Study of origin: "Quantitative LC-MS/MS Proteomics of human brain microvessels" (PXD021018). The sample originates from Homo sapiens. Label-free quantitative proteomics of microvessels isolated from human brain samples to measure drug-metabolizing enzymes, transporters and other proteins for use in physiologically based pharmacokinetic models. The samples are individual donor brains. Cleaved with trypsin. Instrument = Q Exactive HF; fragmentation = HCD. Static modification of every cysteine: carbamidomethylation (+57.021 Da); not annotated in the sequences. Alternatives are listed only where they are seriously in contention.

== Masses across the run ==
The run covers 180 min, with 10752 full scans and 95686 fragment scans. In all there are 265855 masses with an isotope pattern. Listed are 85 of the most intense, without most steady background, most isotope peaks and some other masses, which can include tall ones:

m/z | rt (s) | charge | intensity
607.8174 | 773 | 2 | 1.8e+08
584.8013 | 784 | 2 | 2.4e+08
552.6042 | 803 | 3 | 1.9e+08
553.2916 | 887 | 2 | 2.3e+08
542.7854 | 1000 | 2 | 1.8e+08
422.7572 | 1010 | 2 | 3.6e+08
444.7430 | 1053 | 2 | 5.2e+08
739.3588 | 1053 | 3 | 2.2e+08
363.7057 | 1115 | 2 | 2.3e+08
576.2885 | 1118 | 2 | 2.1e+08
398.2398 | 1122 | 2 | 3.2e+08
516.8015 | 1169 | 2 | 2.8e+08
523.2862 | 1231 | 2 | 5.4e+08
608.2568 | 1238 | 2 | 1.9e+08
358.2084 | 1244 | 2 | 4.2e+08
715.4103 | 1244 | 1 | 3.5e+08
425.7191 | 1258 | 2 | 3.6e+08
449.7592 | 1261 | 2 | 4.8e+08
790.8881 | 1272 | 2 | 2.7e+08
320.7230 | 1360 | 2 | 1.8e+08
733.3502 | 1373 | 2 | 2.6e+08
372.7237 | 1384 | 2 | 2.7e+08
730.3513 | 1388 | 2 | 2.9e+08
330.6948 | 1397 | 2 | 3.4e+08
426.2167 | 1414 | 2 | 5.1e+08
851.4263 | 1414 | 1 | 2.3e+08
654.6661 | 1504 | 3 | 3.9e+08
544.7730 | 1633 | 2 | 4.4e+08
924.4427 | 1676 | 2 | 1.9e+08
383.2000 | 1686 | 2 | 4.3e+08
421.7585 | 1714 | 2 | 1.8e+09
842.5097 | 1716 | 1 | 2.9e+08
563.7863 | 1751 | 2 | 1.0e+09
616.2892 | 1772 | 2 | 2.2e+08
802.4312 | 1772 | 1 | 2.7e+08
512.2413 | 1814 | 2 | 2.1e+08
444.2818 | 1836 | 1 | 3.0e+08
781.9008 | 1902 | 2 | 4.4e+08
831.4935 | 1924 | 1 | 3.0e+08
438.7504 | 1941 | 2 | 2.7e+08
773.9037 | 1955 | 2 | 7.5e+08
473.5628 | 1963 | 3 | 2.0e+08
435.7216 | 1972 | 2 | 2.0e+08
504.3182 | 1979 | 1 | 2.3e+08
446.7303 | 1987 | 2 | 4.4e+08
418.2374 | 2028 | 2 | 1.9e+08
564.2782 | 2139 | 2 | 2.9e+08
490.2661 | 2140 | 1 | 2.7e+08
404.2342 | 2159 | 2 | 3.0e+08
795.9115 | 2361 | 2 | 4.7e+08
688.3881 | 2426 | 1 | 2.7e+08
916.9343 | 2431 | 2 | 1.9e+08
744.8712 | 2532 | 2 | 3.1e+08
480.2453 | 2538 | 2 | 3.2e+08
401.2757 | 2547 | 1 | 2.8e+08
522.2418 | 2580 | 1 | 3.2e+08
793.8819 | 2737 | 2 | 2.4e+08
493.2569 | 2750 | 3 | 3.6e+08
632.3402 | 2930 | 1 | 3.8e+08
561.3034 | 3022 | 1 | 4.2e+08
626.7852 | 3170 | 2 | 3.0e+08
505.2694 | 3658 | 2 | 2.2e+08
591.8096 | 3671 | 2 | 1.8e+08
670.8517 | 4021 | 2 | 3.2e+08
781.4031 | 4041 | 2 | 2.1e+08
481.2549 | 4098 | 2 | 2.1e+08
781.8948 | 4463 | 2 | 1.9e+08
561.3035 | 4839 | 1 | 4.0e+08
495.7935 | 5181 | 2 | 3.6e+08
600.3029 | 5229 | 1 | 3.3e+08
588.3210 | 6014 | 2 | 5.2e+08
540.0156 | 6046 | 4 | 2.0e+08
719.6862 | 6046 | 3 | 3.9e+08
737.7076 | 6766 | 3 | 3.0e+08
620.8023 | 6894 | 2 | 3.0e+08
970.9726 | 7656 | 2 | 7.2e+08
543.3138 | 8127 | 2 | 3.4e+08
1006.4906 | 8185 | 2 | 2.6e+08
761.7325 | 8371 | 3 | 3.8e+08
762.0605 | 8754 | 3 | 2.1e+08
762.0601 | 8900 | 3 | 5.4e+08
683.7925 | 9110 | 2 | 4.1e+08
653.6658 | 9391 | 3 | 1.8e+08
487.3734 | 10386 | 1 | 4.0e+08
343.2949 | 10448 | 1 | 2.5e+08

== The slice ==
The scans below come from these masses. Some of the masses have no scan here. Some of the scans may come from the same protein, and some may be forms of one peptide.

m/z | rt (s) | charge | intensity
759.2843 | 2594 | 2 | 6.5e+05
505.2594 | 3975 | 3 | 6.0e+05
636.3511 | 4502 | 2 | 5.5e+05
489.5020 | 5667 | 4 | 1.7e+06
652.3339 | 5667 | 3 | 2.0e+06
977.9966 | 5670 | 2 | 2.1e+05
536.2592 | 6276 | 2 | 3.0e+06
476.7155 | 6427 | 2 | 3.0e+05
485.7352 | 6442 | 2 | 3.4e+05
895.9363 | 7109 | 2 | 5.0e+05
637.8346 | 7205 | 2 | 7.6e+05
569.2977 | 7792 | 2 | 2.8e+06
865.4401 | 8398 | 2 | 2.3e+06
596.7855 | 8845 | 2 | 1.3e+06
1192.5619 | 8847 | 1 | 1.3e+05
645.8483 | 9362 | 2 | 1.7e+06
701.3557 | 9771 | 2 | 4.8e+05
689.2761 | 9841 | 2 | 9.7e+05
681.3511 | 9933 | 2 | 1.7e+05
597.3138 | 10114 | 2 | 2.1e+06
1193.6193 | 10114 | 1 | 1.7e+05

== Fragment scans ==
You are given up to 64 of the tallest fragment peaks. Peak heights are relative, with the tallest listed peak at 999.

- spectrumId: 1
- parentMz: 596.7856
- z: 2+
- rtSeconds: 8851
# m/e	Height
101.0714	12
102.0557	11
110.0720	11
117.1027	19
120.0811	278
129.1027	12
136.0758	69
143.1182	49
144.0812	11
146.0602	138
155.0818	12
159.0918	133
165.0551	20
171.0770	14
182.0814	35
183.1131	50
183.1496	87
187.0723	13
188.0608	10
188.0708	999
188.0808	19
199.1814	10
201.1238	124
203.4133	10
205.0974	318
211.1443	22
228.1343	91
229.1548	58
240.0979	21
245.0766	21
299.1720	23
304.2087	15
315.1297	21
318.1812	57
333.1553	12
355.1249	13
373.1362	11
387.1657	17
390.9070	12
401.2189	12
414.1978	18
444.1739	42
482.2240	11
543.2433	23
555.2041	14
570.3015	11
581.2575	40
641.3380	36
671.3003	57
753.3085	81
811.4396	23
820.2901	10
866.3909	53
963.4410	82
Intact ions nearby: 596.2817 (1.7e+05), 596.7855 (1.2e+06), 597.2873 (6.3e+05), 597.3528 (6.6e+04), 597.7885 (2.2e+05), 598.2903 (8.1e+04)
Putative IDs: {"VQADEQFGIW": "99%"}
From: Cytoplasmic dynein 1 heavy chain 1 (DYNC1H1, Q14204)
Fragment matches: Imm-Q = 101.0714, Imm-E = 102.0557, Imm-F = 120.0811, Imm-W = 159.0918, y1 = 205.0974, b2 = 228.1343, b3 = 299.1720, internal-QAD = 315.1297, y2 = 318.1812, internal-QFG = 333.1553, internal-DEQ-H2O = 355.1249, internal-DEQ = 373.1362, b4 = 414.1978, internal-QADE = 444.1739, b5 = 543.2433, b6 = 671.3003

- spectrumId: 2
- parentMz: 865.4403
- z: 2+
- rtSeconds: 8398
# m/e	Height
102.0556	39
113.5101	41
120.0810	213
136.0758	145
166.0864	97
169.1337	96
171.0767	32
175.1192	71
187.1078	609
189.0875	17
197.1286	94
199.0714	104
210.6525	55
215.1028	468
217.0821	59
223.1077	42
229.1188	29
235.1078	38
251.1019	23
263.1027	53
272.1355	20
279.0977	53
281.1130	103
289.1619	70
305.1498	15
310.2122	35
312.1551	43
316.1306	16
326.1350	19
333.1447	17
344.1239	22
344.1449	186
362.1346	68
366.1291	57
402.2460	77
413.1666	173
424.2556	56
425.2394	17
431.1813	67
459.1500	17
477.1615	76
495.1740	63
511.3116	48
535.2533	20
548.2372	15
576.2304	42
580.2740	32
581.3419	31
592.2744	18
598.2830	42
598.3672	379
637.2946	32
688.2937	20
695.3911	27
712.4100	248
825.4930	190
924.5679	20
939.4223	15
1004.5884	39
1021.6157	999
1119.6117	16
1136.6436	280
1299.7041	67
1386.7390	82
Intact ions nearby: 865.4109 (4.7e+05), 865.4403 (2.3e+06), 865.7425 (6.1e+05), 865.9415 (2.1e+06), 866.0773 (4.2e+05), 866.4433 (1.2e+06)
Putative IDs: {"DVESYDPVLNPVLNR": "99%"}
From: Cytoplasmic dynein 1 heavy chain 1 (DYNC1H1, Q14204)
Fragment matches: Imm-E = 102.0556, Imm-Y = 136.0758, internal-PV-CO = 169.1337, y1 = 175.1192, a2 = 187.1078, internal-ES-CO = 189.0875, internal-PV = 197.1286, internal-ES-H2O = 199.0714, b2 = 215.1028, internal-ES = 217.0821, internal-SY-CO = 223.1077, internal-VE = 229.1188, internal-SY = 251.1019, y2-NH3 = 272.1355, internal-YD = 279.0977, y2 = 289.1619, internal-PVL = 310.2122, internal-DPV = 312.1551, b3-H2O = 326.1350, b3 = 344.1449, internal-SYD = 366.1291, y3 = 402.2460, b4-H2O = 413.1666, internal-PVLN = 424.2556, internal-DPVL = 425.2394, b4 = 431.1813, internal-ESYD = 495.1740, y9(2+) = 511.3116, b5-H2O = 576.2304, y5-NH3 = 581.3419, y5 = 598.3672, y6 = 712.4100, y7 = 825.4930, y8 = 924.5679, y9-NH3 = 1004.5884, y9 = 1021.6157, y10-NH3 = 1119.6117, y10 = 1136.6436, y11 = 1299.7041, y12 = 1386.7390

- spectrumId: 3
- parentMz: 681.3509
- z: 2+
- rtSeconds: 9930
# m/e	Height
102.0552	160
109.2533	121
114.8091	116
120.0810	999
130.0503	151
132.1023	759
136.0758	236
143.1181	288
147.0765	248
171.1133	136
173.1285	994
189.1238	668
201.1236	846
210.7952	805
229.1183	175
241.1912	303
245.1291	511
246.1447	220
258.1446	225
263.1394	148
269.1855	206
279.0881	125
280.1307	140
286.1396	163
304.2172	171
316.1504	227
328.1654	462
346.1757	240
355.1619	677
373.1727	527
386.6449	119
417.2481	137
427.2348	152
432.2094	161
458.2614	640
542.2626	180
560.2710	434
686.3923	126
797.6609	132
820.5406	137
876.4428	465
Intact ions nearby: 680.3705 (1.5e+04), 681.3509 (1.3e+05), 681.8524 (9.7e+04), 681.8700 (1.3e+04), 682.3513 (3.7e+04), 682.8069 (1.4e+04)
Putative IDs: {"SLDGIPFTVDAGGL": "99%"}
From: Lipoma-preferred partner (LPP, Q93052)
Fragment matches: Imm-F = 120.0810, y1 = 132.1023, y2-H2O = 171.1133, a2 = 173.1285, y2 = 189.1238, b2 = 201.1236, internal-LD = 229.1183, internal-PF = 245.1291, y3 = 246.1447, internal-LDG = 286.1396, b3 = 316.1504, internal-PFT-H2O = 328.1654, internal-PFT = 346.1757, b4-H2O = 355.1619, b4 = 373.1727, y5 = 432.2094, internal-PFTVD = 560.2710, y9 = 876.4428

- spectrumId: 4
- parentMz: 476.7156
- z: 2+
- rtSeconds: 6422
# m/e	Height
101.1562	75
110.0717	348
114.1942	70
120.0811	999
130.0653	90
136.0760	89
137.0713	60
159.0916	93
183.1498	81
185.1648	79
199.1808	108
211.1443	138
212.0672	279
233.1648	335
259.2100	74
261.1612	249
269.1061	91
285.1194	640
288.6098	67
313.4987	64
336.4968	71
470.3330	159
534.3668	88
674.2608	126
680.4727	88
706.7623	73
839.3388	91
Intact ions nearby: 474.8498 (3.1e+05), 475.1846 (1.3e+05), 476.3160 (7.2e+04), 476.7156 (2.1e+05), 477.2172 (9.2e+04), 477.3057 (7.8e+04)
Putative IDs: {"LFEFMHE": "85%"}
From: Exportin-1 (XPO1, O14980)
Fragment matches: Imm-H = 110.0717, Imm-F = 120.0811, a2 = 233.1648, b2 = 261.1612, internal-MH = 269.1061, y2 = 285.1194, y5-H2O = 674.2608, y6 = 839.3388

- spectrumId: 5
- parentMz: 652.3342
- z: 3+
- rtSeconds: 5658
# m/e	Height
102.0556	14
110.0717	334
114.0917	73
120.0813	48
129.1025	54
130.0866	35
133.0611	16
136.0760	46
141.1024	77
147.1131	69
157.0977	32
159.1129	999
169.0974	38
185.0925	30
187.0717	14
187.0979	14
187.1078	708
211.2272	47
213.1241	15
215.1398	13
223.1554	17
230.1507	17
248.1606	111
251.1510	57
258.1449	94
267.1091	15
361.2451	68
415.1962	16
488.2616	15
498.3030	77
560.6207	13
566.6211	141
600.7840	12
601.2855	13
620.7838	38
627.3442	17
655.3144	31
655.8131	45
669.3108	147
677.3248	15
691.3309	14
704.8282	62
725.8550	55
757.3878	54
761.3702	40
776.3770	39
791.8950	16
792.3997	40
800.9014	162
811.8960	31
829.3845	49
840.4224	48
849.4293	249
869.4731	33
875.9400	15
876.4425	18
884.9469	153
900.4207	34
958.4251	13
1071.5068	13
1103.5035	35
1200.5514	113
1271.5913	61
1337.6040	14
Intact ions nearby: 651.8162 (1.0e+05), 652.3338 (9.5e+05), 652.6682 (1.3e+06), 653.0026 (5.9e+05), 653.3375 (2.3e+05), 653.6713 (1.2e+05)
Putative IDs: {"SVAPSFRPEDELEHLTK": "99%"}
From: Lipoma-preferred partner (LPP, Q93052)
Fragment matches: Imm-E = 102.0556, Imm-H = 110.0717, Imm-F = 120.0813, y1-H2O = 129.1025, y1-NH3 = 130.0866, y1 = 147.1131, internal-PS-CO = 157.0977, a2 = 159.1129, b2-H2O = 169.0974, internal-PS = 185.0925, b2 = 187.1078, internal-LT = 215.1398, internal-HL-CO = 223.1554, a3 = 230.1507, y2 = 248.1606, internal-HL = 251.1510, b3 = 258.1449, internal-EH = 267.1091, y3 = 361.2451, internal-PSFR = 488.2616, y4 = 498.3030, y14(3+) = 566.6211, y5 = 627.3442, y12(2+) = 757.3878, y13-H2O(2+) = 791.8950, y13(2+) = 800.9014, y14-H2O(2+) = 840.4224, y14(2+) = 849.4293, y7 = 869.4731, y15-H2O(2+) = 875.9400, y15-H2O(2+) 13C = 876.4425, y15(2+) = 884.9469

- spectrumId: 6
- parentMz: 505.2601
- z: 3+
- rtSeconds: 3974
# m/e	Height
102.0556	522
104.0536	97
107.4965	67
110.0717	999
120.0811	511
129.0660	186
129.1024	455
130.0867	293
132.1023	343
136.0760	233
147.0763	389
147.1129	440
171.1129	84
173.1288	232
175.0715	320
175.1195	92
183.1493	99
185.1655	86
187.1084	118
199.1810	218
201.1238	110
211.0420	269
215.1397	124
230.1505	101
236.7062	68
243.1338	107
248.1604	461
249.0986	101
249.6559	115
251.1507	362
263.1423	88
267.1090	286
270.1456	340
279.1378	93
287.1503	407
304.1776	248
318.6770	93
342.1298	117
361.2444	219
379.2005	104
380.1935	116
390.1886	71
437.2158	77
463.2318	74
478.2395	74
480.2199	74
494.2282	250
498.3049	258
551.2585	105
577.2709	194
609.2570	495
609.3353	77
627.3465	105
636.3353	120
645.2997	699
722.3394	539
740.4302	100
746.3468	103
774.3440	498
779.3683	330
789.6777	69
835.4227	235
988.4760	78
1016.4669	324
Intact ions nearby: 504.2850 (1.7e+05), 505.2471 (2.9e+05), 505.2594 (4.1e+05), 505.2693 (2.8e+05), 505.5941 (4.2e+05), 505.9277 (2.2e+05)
Against scan 5, the neutral mass is about 441.22 Da lighter. Shared peaks include scan 5's y1, y2, y3, y4 and y5.
Putative IDs: {"FRPEDELEHLTK": "99%"}
From: Lipoma-preferred partner (LPP, Q93052)
Fragment matches: Imm-E = 102.0556, Imm-H = 110.0717, Imm-F = 120.0811, y1-H2O = 129.1024, y1-NH3 = 130.0867, y1 = 147.1129, internal-LT = 215.1397, y2-H2O = 230.1505, internal-EL = 243.1338, y2 = 248.1604, internal-EH-H2O = 249.0986, y4(2+) = 249.6559, internal-HL = 251.1507, internal-EH = 267.1090, b2-NH3 = 287.1503, b2 = 304.1776, internal-PED = 342.1298, y3 = 361.2444, internal-LEH = 380.1935, y4 = 498.3049, b9(2+) = 577.2709, y5-H2O = 609.3353, y5 = 627.3465, b5 = 645.2997, y6 = 740.4302, a6 = 746.3468, b6 = 774.3440, a8 = 988.4760, b8 = 1016.4669

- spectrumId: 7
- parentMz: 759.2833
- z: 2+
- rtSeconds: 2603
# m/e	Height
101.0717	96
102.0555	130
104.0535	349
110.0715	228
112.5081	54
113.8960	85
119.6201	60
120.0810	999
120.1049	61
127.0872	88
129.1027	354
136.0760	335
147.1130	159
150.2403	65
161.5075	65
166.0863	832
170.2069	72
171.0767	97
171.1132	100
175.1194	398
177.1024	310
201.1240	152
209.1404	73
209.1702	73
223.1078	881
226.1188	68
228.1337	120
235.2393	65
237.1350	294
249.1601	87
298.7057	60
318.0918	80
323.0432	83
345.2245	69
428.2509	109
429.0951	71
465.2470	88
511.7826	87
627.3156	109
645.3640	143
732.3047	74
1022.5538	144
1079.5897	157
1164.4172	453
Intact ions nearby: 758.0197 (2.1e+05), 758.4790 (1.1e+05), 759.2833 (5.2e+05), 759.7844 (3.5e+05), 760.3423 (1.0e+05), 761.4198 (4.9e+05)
Putative IDs: {"KEESEESDDDMGF": "85%"}
From: Large ribosomal subunit protein P1 (RPLP1, P05386) (or a close relative)
Fragment matches: Imm-E = 102.0555, Imm-M = 104.0535, Imm-F = 120.0810, y1 = 166.0863, y2 = 223.1078, internal-SDD = 318.0918, b6 = 732.3047, b10 = 1164.4172

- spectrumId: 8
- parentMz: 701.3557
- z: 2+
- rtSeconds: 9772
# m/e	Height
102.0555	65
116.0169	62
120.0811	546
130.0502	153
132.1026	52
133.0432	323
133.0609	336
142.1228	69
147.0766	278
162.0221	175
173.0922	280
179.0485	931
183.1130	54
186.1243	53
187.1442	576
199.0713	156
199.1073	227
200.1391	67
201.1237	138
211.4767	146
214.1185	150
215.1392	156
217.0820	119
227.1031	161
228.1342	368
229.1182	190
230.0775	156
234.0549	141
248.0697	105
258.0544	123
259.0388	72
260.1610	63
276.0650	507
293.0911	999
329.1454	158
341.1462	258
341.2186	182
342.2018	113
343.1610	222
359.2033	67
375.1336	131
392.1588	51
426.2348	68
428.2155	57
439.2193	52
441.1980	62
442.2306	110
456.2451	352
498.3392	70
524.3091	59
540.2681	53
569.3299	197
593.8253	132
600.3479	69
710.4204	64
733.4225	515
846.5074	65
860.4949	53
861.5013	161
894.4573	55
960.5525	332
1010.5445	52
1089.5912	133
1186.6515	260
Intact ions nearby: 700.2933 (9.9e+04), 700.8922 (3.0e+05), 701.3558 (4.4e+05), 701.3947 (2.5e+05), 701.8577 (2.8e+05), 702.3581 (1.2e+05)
Putative IDs: {"LDINLLDNVVNC": "99%"}
From: Exportin-1 (XPO1, O14980)
Fragment matches: Imm-C(cam) = 133.0432, y1 = 179.0485, a2 = 201.1237, b2 = 229.1182, y2-NH3 = 276.0650, y2 = 293.0911, internal-DNV = 329.1454, internal-INL = 341.2186, b3 = 342.2018, internal-DIN = 343.1610, y3-NH3 = 375.1336, y3 = 392.1588, internal-DNVV = 428.2155, b4-NH3 = 439.2193, internal-LDNV = 442.2306, b4 = 456.2451, b5 = 569.3299, b8-NH3 = 894.4573, b9 = 1010.5445

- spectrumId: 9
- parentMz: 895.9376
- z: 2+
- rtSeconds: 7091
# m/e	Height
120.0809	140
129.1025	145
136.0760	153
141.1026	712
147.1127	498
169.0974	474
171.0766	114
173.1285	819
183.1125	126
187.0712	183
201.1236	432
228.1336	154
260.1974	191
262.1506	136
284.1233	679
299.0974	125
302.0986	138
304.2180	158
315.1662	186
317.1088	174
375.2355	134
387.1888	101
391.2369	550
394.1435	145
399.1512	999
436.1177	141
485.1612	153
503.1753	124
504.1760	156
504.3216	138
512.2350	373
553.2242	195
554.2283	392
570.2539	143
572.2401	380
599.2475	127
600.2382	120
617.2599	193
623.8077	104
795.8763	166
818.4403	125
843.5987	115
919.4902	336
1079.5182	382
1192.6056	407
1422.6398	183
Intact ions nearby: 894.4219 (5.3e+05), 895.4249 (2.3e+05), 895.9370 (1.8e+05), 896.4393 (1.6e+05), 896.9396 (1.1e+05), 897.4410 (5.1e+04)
Putative IDs: {"SLPADDLCTENAIMLK": "99%"}
From: Cytoplasmic dynein 1 heavy chain 1 (DYNC1H1, Q14204)
Fragment matches: y1-H2O = 129.1025, y1 = 147.1127, a2 = 173.1285, b2-H2O = 183.1125, b2 = 201.1236, y2 = 260.1974, internal-PAD = 284.1233, internal-ADD = 302.0986, y3 = 391.2369, internal-PADD = 399.1512, internal-DDLC = 504.1760, y4 = 504.3216, internal-PADDL = 512.2350, y14(2+) = 795.8763, y7 = 818.4403, y8 = 919.4902, y9 = 1079.5182, y10 = 1192.6056

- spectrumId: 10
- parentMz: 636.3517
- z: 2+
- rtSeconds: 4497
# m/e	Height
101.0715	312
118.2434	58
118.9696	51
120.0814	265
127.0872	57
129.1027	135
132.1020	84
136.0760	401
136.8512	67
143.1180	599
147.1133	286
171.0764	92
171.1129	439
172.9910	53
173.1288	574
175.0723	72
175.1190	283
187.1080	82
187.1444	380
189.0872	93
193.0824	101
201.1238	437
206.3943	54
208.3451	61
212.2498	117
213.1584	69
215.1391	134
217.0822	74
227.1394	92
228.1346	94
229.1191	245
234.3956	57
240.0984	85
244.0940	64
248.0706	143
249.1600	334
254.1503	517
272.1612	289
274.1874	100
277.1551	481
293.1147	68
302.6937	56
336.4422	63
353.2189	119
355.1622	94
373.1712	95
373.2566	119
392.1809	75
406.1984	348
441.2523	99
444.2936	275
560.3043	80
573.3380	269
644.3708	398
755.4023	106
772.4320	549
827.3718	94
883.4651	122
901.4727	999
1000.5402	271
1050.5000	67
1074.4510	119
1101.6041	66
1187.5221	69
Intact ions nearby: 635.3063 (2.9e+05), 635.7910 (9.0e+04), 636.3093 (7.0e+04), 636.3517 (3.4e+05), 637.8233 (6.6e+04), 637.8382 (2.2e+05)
Putative IDs: {"GLTVEQAEAVVR": "99%"}
From: Cytoplasmic dynein 1 heavy chain 1 (DYNC1H1, Q14204)
Fragment matches: Imm-Q = 101.0715, a2 = 143.1180, b2 = 171.1129, internal-TV-CO = 173.1288, y1 = 175.1190, internal-LT-CO = 187.1444, internal-TV = 201.1238, internal-LT = 215.1391, internal-VE = 229.1191, b3-H2O = 254.1503, b3 = 272.1612, y2 = 274.1874, b4-H2O = 353.2189, y3 = 373.2566, y4 = 444.2936, y5 = 573.3380, y6 = 644.3708, y7-NH3 = 755.4023, y7 = 772.4320, y8-H2O = 883.4651, y8 = 901.4727, y9 = 1000.5402

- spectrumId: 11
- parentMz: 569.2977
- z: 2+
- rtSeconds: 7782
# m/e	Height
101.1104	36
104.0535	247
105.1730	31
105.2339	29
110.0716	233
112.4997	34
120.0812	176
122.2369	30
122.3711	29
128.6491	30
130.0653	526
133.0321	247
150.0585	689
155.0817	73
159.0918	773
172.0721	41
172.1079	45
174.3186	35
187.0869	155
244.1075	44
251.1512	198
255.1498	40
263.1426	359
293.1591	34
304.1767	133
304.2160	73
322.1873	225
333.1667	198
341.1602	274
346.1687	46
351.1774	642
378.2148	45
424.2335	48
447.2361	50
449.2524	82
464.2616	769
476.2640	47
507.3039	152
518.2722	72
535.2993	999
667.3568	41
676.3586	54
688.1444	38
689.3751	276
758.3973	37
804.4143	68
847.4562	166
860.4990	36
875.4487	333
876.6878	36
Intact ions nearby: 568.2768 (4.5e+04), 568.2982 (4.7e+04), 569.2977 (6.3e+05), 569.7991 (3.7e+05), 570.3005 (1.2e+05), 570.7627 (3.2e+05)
Putative IDs: {"NVHLAPGWLM": "99%"}
From: Cytoplasmic dynein 1 heavy chain 1 (DYNC1H1, Q14204)
Fragment matches: Imm-M = 104.0535, Imm-H = 110.0716, y1 = 150.0585, internal-PG = 155.0817, Imm-W = 159.0918, internal-GW = 244.1075, internal-HL = 251.1512, y2 = 263.1426, internal-HLA = 322.1873, b3-H2O = 333.1667, internal-PGW = 341.1602, b3 = 351.1774, b4-NH3 = 447.2361, b4 = 464.2616, a5 = 507.3039, b5-NH3 = 518.2722, b5 = 535.2993, b7 = 689.3751, a8 = 847.4562, b8 = 875.4487

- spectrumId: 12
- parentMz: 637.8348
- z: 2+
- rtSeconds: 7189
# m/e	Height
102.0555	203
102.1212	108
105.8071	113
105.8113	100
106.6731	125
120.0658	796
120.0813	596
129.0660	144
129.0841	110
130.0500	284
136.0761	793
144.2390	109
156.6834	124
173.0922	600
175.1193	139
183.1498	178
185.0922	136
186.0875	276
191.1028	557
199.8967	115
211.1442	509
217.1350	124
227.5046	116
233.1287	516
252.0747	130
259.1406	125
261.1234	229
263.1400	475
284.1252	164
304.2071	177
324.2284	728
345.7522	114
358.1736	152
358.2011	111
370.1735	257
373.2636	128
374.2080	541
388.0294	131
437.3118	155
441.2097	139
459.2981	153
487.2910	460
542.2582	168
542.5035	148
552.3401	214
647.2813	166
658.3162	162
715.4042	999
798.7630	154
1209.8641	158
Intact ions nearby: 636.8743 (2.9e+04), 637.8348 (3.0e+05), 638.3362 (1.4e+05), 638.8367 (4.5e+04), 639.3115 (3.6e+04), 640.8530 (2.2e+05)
Putative IDs: {"YPLIIDPSGQAT": "99%"}
From: Cytoplasmic dynein 1 heavy chain 1 (DYNC1H1, Q14204)
Fragment matches: y1-H2O = 102.0555, y1 = 120.0658, Imm-Y = 136.0761, y2-H2O = 173.0922, internal-PL-CO = 183.1498, internal-PS = 185.0922, internal-GQ = 186.0875, y2 = 191.1028, internal-PL = 211.1442, a2 = 233.1287, b2 = 261.1234, internal-PLI = 324.2284, y4-H2O = 358.1736, internal-PSGQ = 370.1735, b3 = 374.2080, internal-PLII = 437.3118, internal-PSGQA = 441.2097, a4 = 459.2981, b4 = 487.2910, y6-H2O = 542.2582, internal-PLIID = 552.3401, b6 = 715.4042

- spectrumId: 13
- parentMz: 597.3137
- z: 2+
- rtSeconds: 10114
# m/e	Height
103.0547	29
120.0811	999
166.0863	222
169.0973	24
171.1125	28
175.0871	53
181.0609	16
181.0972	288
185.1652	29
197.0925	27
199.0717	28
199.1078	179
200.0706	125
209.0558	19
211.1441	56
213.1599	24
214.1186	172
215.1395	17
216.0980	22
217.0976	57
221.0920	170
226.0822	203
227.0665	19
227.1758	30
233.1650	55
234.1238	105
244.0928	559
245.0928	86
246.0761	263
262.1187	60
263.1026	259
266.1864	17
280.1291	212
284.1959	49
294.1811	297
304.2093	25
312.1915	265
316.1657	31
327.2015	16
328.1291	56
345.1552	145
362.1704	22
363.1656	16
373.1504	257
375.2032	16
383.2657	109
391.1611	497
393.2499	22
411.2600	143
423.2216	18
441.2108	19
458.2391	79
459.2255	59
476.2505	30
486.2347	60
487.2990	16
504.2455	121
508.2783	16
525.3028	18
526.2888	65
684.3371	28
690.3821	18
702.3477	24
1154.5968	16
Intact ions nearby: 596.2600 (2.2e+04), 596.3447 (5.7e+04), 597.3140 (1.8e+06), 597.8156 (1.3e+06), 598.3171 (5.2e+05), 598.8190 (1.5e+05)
Putative IDs: {"ENFIPTIVNF": "99%"}
From: Cytoplasmic dynein 1 heavy chain 1 (DYNC1H1, Q14204)
Fragment matches: Imm-F = 120.0811, y1 = 166.0863, internal-PT-CO = 171.1125, internal-PT-H2O = 181.0972, internal-IV-CO = 185.1652, internal-PT = 199.1078, internal-IP = 211.1441, internal-IV = 213.1599, internal-VN = 214.1186, internal-TI = 215.1395, a2 = 216.0980, b2-H2O = 226.0822, b2-NH3 = 227.0665, b2 = 244.0928, y2-H2O = 262.1187, y2-NH3 = 263.1026, y2 = 280.1291, internal-IPT-H2O = 294.1811, internal-IPT = 312.1915, internal-IVN = 327.2015, y3-NH3 = 362.1704, a3 = 363.1656, b3-H2O = 373.1504, internal-NFI = 375.2032, b3 = 391.1611, internal-PTIV = 411.2600, a4 = 476.2505, b4-H2O = 486.2347, b4 = 504.2455, internal-PTIVN = 525.3028, b6-H2O = 684.3371, y6 = 690.3821, b6 = 702.3477

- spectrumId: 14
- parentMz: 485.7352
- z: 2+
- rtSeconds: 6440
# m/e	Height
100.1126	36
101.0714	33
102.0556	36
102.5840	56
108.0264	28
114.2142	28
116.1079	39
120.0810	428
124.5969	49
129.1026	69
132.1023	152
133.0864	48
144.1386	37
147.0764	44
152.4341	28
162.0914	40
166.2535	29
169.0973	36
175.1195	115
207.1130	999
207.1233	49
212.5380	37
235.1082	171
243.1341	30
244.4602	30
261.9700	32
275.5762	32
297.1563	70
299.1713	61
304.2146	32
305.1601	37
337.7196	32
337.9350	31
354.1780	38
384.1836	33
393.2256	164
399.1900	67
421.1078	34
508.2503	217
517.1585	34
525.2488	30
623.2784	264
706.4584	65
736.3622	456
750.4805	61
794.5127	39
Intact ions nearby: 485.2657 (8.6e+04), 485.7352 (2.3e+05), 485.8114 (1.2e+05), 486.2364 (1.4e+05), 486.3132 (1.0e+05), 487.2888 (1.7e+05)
Putative IDs: {"SFLDDAFR": "99%"}
From: Cytoplasmic dynein 1 heavy chain 1 (DYNC1H1, Q14204)
Fragment matches: Imm-F = 120.0810, y1 = 175.1195, a2 = 207.1130, b2 = 235.1082, y2-NH3 = 305.1601, y3 = 393.2256, y4 = 508.2503, y5 = 623.2784, y6 = 736.3622

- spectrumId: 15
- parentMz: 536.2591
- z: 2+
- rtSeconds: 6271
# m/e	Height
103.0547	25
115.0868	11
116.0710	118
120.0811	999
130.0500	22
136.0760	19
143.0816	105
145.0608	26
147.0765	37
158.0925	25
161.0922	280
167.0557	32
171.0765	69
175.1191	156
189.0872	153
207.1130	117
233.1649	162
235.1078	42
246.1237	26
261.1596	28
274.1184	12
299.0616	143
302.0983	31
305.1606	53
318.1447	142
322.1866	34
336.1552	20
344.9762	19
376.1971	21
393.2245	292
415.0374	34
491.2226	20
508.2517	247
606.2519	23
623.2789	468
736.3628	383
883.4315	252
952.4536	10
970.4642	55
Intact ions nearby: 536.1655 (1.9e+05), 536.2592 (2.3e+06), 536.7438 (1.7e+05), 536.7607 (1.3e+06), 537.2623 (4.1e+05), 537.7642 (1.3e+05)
Relative to scan 14, this peptide measures about 101.05 Da heavier. Recurring here: scan 14's y1, y3, y4, y5 and y6. Moved by the same mass: scan 14's b2 to 336.1552 (b3 here).
Putative IDs: {"TSFLDDAFR": "99%"}
From: Cytoplasmic dynein 1 heavy chain 1 (DYNC1H1, Q14204)
Fragment matches: Imm-F = 120.0811, y1-NH3 = 158.0925, a2 = 161.0922, b2-H2O = 171.0765, y1 = 175.1191, b2 = 189.0872, internal-SF-CO = 207.1130, internal-FL-CO = 233.1649, internal-SF = 235.1078, internal-FL = 261.1596, internal-DDA = 302.0983, y2-NH3 = 305.1606, b3-H2O = 318.1447, y2 = 322.1866, b3 = 336.1552, y3-NH3 = 376.1971, y3 = 393.2245, y4-NH3 = 491.2226, y4 = 508.2517, y5-NH3 = 606.2519, y5 = 623.2789, y6 = 736.3628, y7 = 883.4315, y8-H2O = 952.4536, y8 = 970.4642

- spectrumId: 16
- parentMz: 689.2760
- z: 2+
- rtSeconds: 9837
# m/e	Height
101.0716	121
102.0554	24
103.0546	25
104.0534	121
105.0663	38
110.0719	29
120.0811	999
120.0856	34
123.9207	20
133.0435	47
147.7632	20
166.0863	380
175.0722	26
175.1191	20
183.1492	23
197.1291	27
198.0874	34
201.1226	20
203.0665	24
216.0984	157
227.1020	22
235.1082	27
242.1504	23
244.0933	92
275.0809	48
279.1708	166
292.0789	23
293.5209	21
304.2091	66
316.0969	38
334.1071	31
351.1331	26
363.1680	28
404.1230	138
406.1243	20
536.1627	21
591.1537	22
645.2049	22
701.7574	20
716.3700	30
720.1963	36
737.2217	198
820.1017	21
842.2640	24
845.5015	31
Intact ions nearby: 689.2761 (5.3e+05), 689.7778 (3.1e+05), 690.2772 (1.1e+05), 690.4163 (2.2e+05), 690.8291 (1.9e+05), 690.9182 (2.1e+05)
Putative IDs: {"DSMCNEFSQIF": "99%"}
From: Exportin-1 (XPO1, O14980)
Fragment matches: Imm-Q = 101.0716, Imm-E = 102.0554, Imm-M = 104.0534, Imm-F = 120.0811, Imm-C(cam) = 133.0435, y1 = 166.0863, a2 = 175.0722, internal-SQ-H2O = 198.0874, b2 = 203.0665, internal-SQ = 216.0984, internal-FS = 235.1082, internal-QI = 242.1504, internal-NE = 244.0933, internal-CN = 275.0809, y2 = 279.1708, internal-MC = 292.0789, b3-H2O = 316.0969, b3 = 334.1071, internal-FSQ = 363.1680, internal-CNE = 404.1230, internal-MCN = 406.1243, b5-NH3 = 591.1537, b6-NH3 = 720.1963, b6 = 737.2217

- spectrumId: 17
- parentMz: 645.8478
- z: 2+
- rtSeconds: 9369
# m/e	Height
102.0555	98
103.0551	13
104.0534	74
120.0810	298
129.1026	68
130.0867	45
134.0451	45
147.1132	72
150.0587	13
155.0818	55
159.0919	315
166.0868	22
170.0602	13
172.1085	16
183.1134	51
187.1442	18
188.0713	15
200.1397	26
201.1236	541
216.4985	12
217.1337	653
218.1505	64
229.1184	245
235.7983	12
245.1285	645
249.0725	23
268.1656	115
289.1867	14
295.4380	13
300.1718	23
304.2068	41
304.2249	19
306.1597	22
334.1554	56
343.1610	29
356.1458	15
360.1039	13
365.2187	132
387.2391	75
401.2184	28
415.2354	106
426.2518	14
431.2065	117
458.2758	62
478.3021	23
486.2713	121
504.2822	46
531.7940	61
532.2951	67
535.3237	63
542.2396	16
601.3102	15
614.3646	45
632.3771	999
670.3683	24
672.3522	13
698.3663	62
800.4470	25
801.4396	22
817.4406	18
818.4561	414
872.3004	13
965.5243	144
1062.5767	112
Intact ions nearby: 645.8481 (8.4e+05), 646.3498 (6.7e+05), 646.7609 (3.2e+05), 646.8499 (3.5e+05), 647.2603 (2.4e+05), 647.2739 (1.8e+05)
Putative IDs: {"VEPFWPGLFAK": "99%"}
From: Large ribosomal subunit protein P1 (RPLP1, P05386)
Fragment matches: Imm-E = 102.0555, Imm-F = 120.0810, y1-H2O = 129.1026, y1-NH3 = 130.0867, y1 = 147.1132, internal-PG = 155.0818, Imm-W = 159.0919, y2-H2O = 200.1397, a2 = 201.1236, internal-PF-CO = 217.1337, y2 = 218.1505, b2 = 229.1184, internal-PF = 245.1285, y5(2+) = 268.1656, internal-FW-CO = 306.1597, internal-FW = 334.1554, y3 = 365.2187, y7-NH3(2+) = 401.2184, internal-PGLF = 415.2354, internal-PFW = 431.2065, y4 = 478.3021, internal-PGLFA = 486.2713, y9(2+) = 531.7940, y9(2+) 13C = 532.2951, y5 = 535.3237, y6 = 632.3771, internal-PFWPGL = 698.3663, y7 = 818.4561, y8 = 965.5243, y9 = 1062.5767

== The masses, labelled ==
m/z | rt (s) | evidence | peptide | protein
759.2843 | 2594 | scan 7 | KEESEESDDDMGF | RPLP1 (or a close relative)
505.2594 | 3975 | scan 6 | FRPEDELEHLTK | LPP
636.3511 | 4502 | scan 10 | GLTVEQAEAVVR | DYNC1H1
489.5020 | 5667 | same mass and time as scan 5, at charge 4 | SVAPSFRPEDELEHLTK | LPP
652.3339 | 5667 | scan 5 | SVAPSFRPEDELEHLTK | LPP
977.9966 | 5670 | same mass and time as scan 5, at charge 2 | SVAPSFRPEDELEHLTK | LPP
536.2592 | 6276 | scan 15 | TSFLDDAFR | DYNC1H1
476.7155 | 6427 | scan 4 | LFEFMHE | XPO1
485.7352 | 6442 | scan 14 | SFLDDAFR | DYNC1H1
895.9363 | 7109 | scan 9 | SLPADDLCTENAIMLK | DYNC1H1
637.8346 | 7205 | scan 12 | YPLIIDPSGQAT | DYNC1H1
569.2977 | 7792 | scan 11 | NVHLAPGWLM | DYNC1H1
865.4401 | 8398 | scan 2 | DVESYDPVLNPVLNR | DYNC1H1
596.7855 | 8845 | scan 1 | VQADEQFGIW | DYNC1H1
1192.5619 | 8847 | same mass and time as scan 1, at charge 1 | VQADEQFGIW | DYNC1H1
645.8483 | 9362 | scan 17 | VEPFWPGLFAK | RPLP1
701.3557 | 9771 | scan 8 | LDINLLDNVVNC | XPO1
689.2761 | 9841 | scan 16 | DSMCNEFSQIF | XPO1
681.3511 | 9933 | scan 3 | SLDGIPFTVDAGGL | LPP
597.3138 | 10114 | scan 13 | ENFIPTIVNF | DYNC1H1
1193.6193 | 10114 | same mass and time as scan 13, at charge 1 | ENFIPTIVNF | DYNC1H1

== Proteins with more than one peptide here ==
- Scans 1, 2, 9, 10, 11, 12, 13, 14 and 15: 9 peptides of Cytoplasmic dynein 1 heavy chain 1 (DYNC1H1, Q14204). These scans cover residues 3345-3354, 3566-3581, 3586-3597, 3612-3620, 3637-3651, 3926-3937, 3951-3960 and 4098-4107 of its 4646 residues.
- Scans 3, 5 and 6: 3 peptides of Lipoma-preferred partner (LPP, Q93052). These scans cover residues 382-398 and 508-521 of its 612 residues.
- Scans 4, 8 and 16: 3 peptides of Exportin-1 (XPO1, O14980). These scans cover residues 23-34, 196-206 and 569-575 of its 1071 residues.
- Scans 7 and 17: 2 peptides of Large ribosomal subunit protein P1 (RPLP1, P05386). These scans cover residues 39-49 and 98-110 of its 114 residues. 1 of the peptides could also come from a close relative.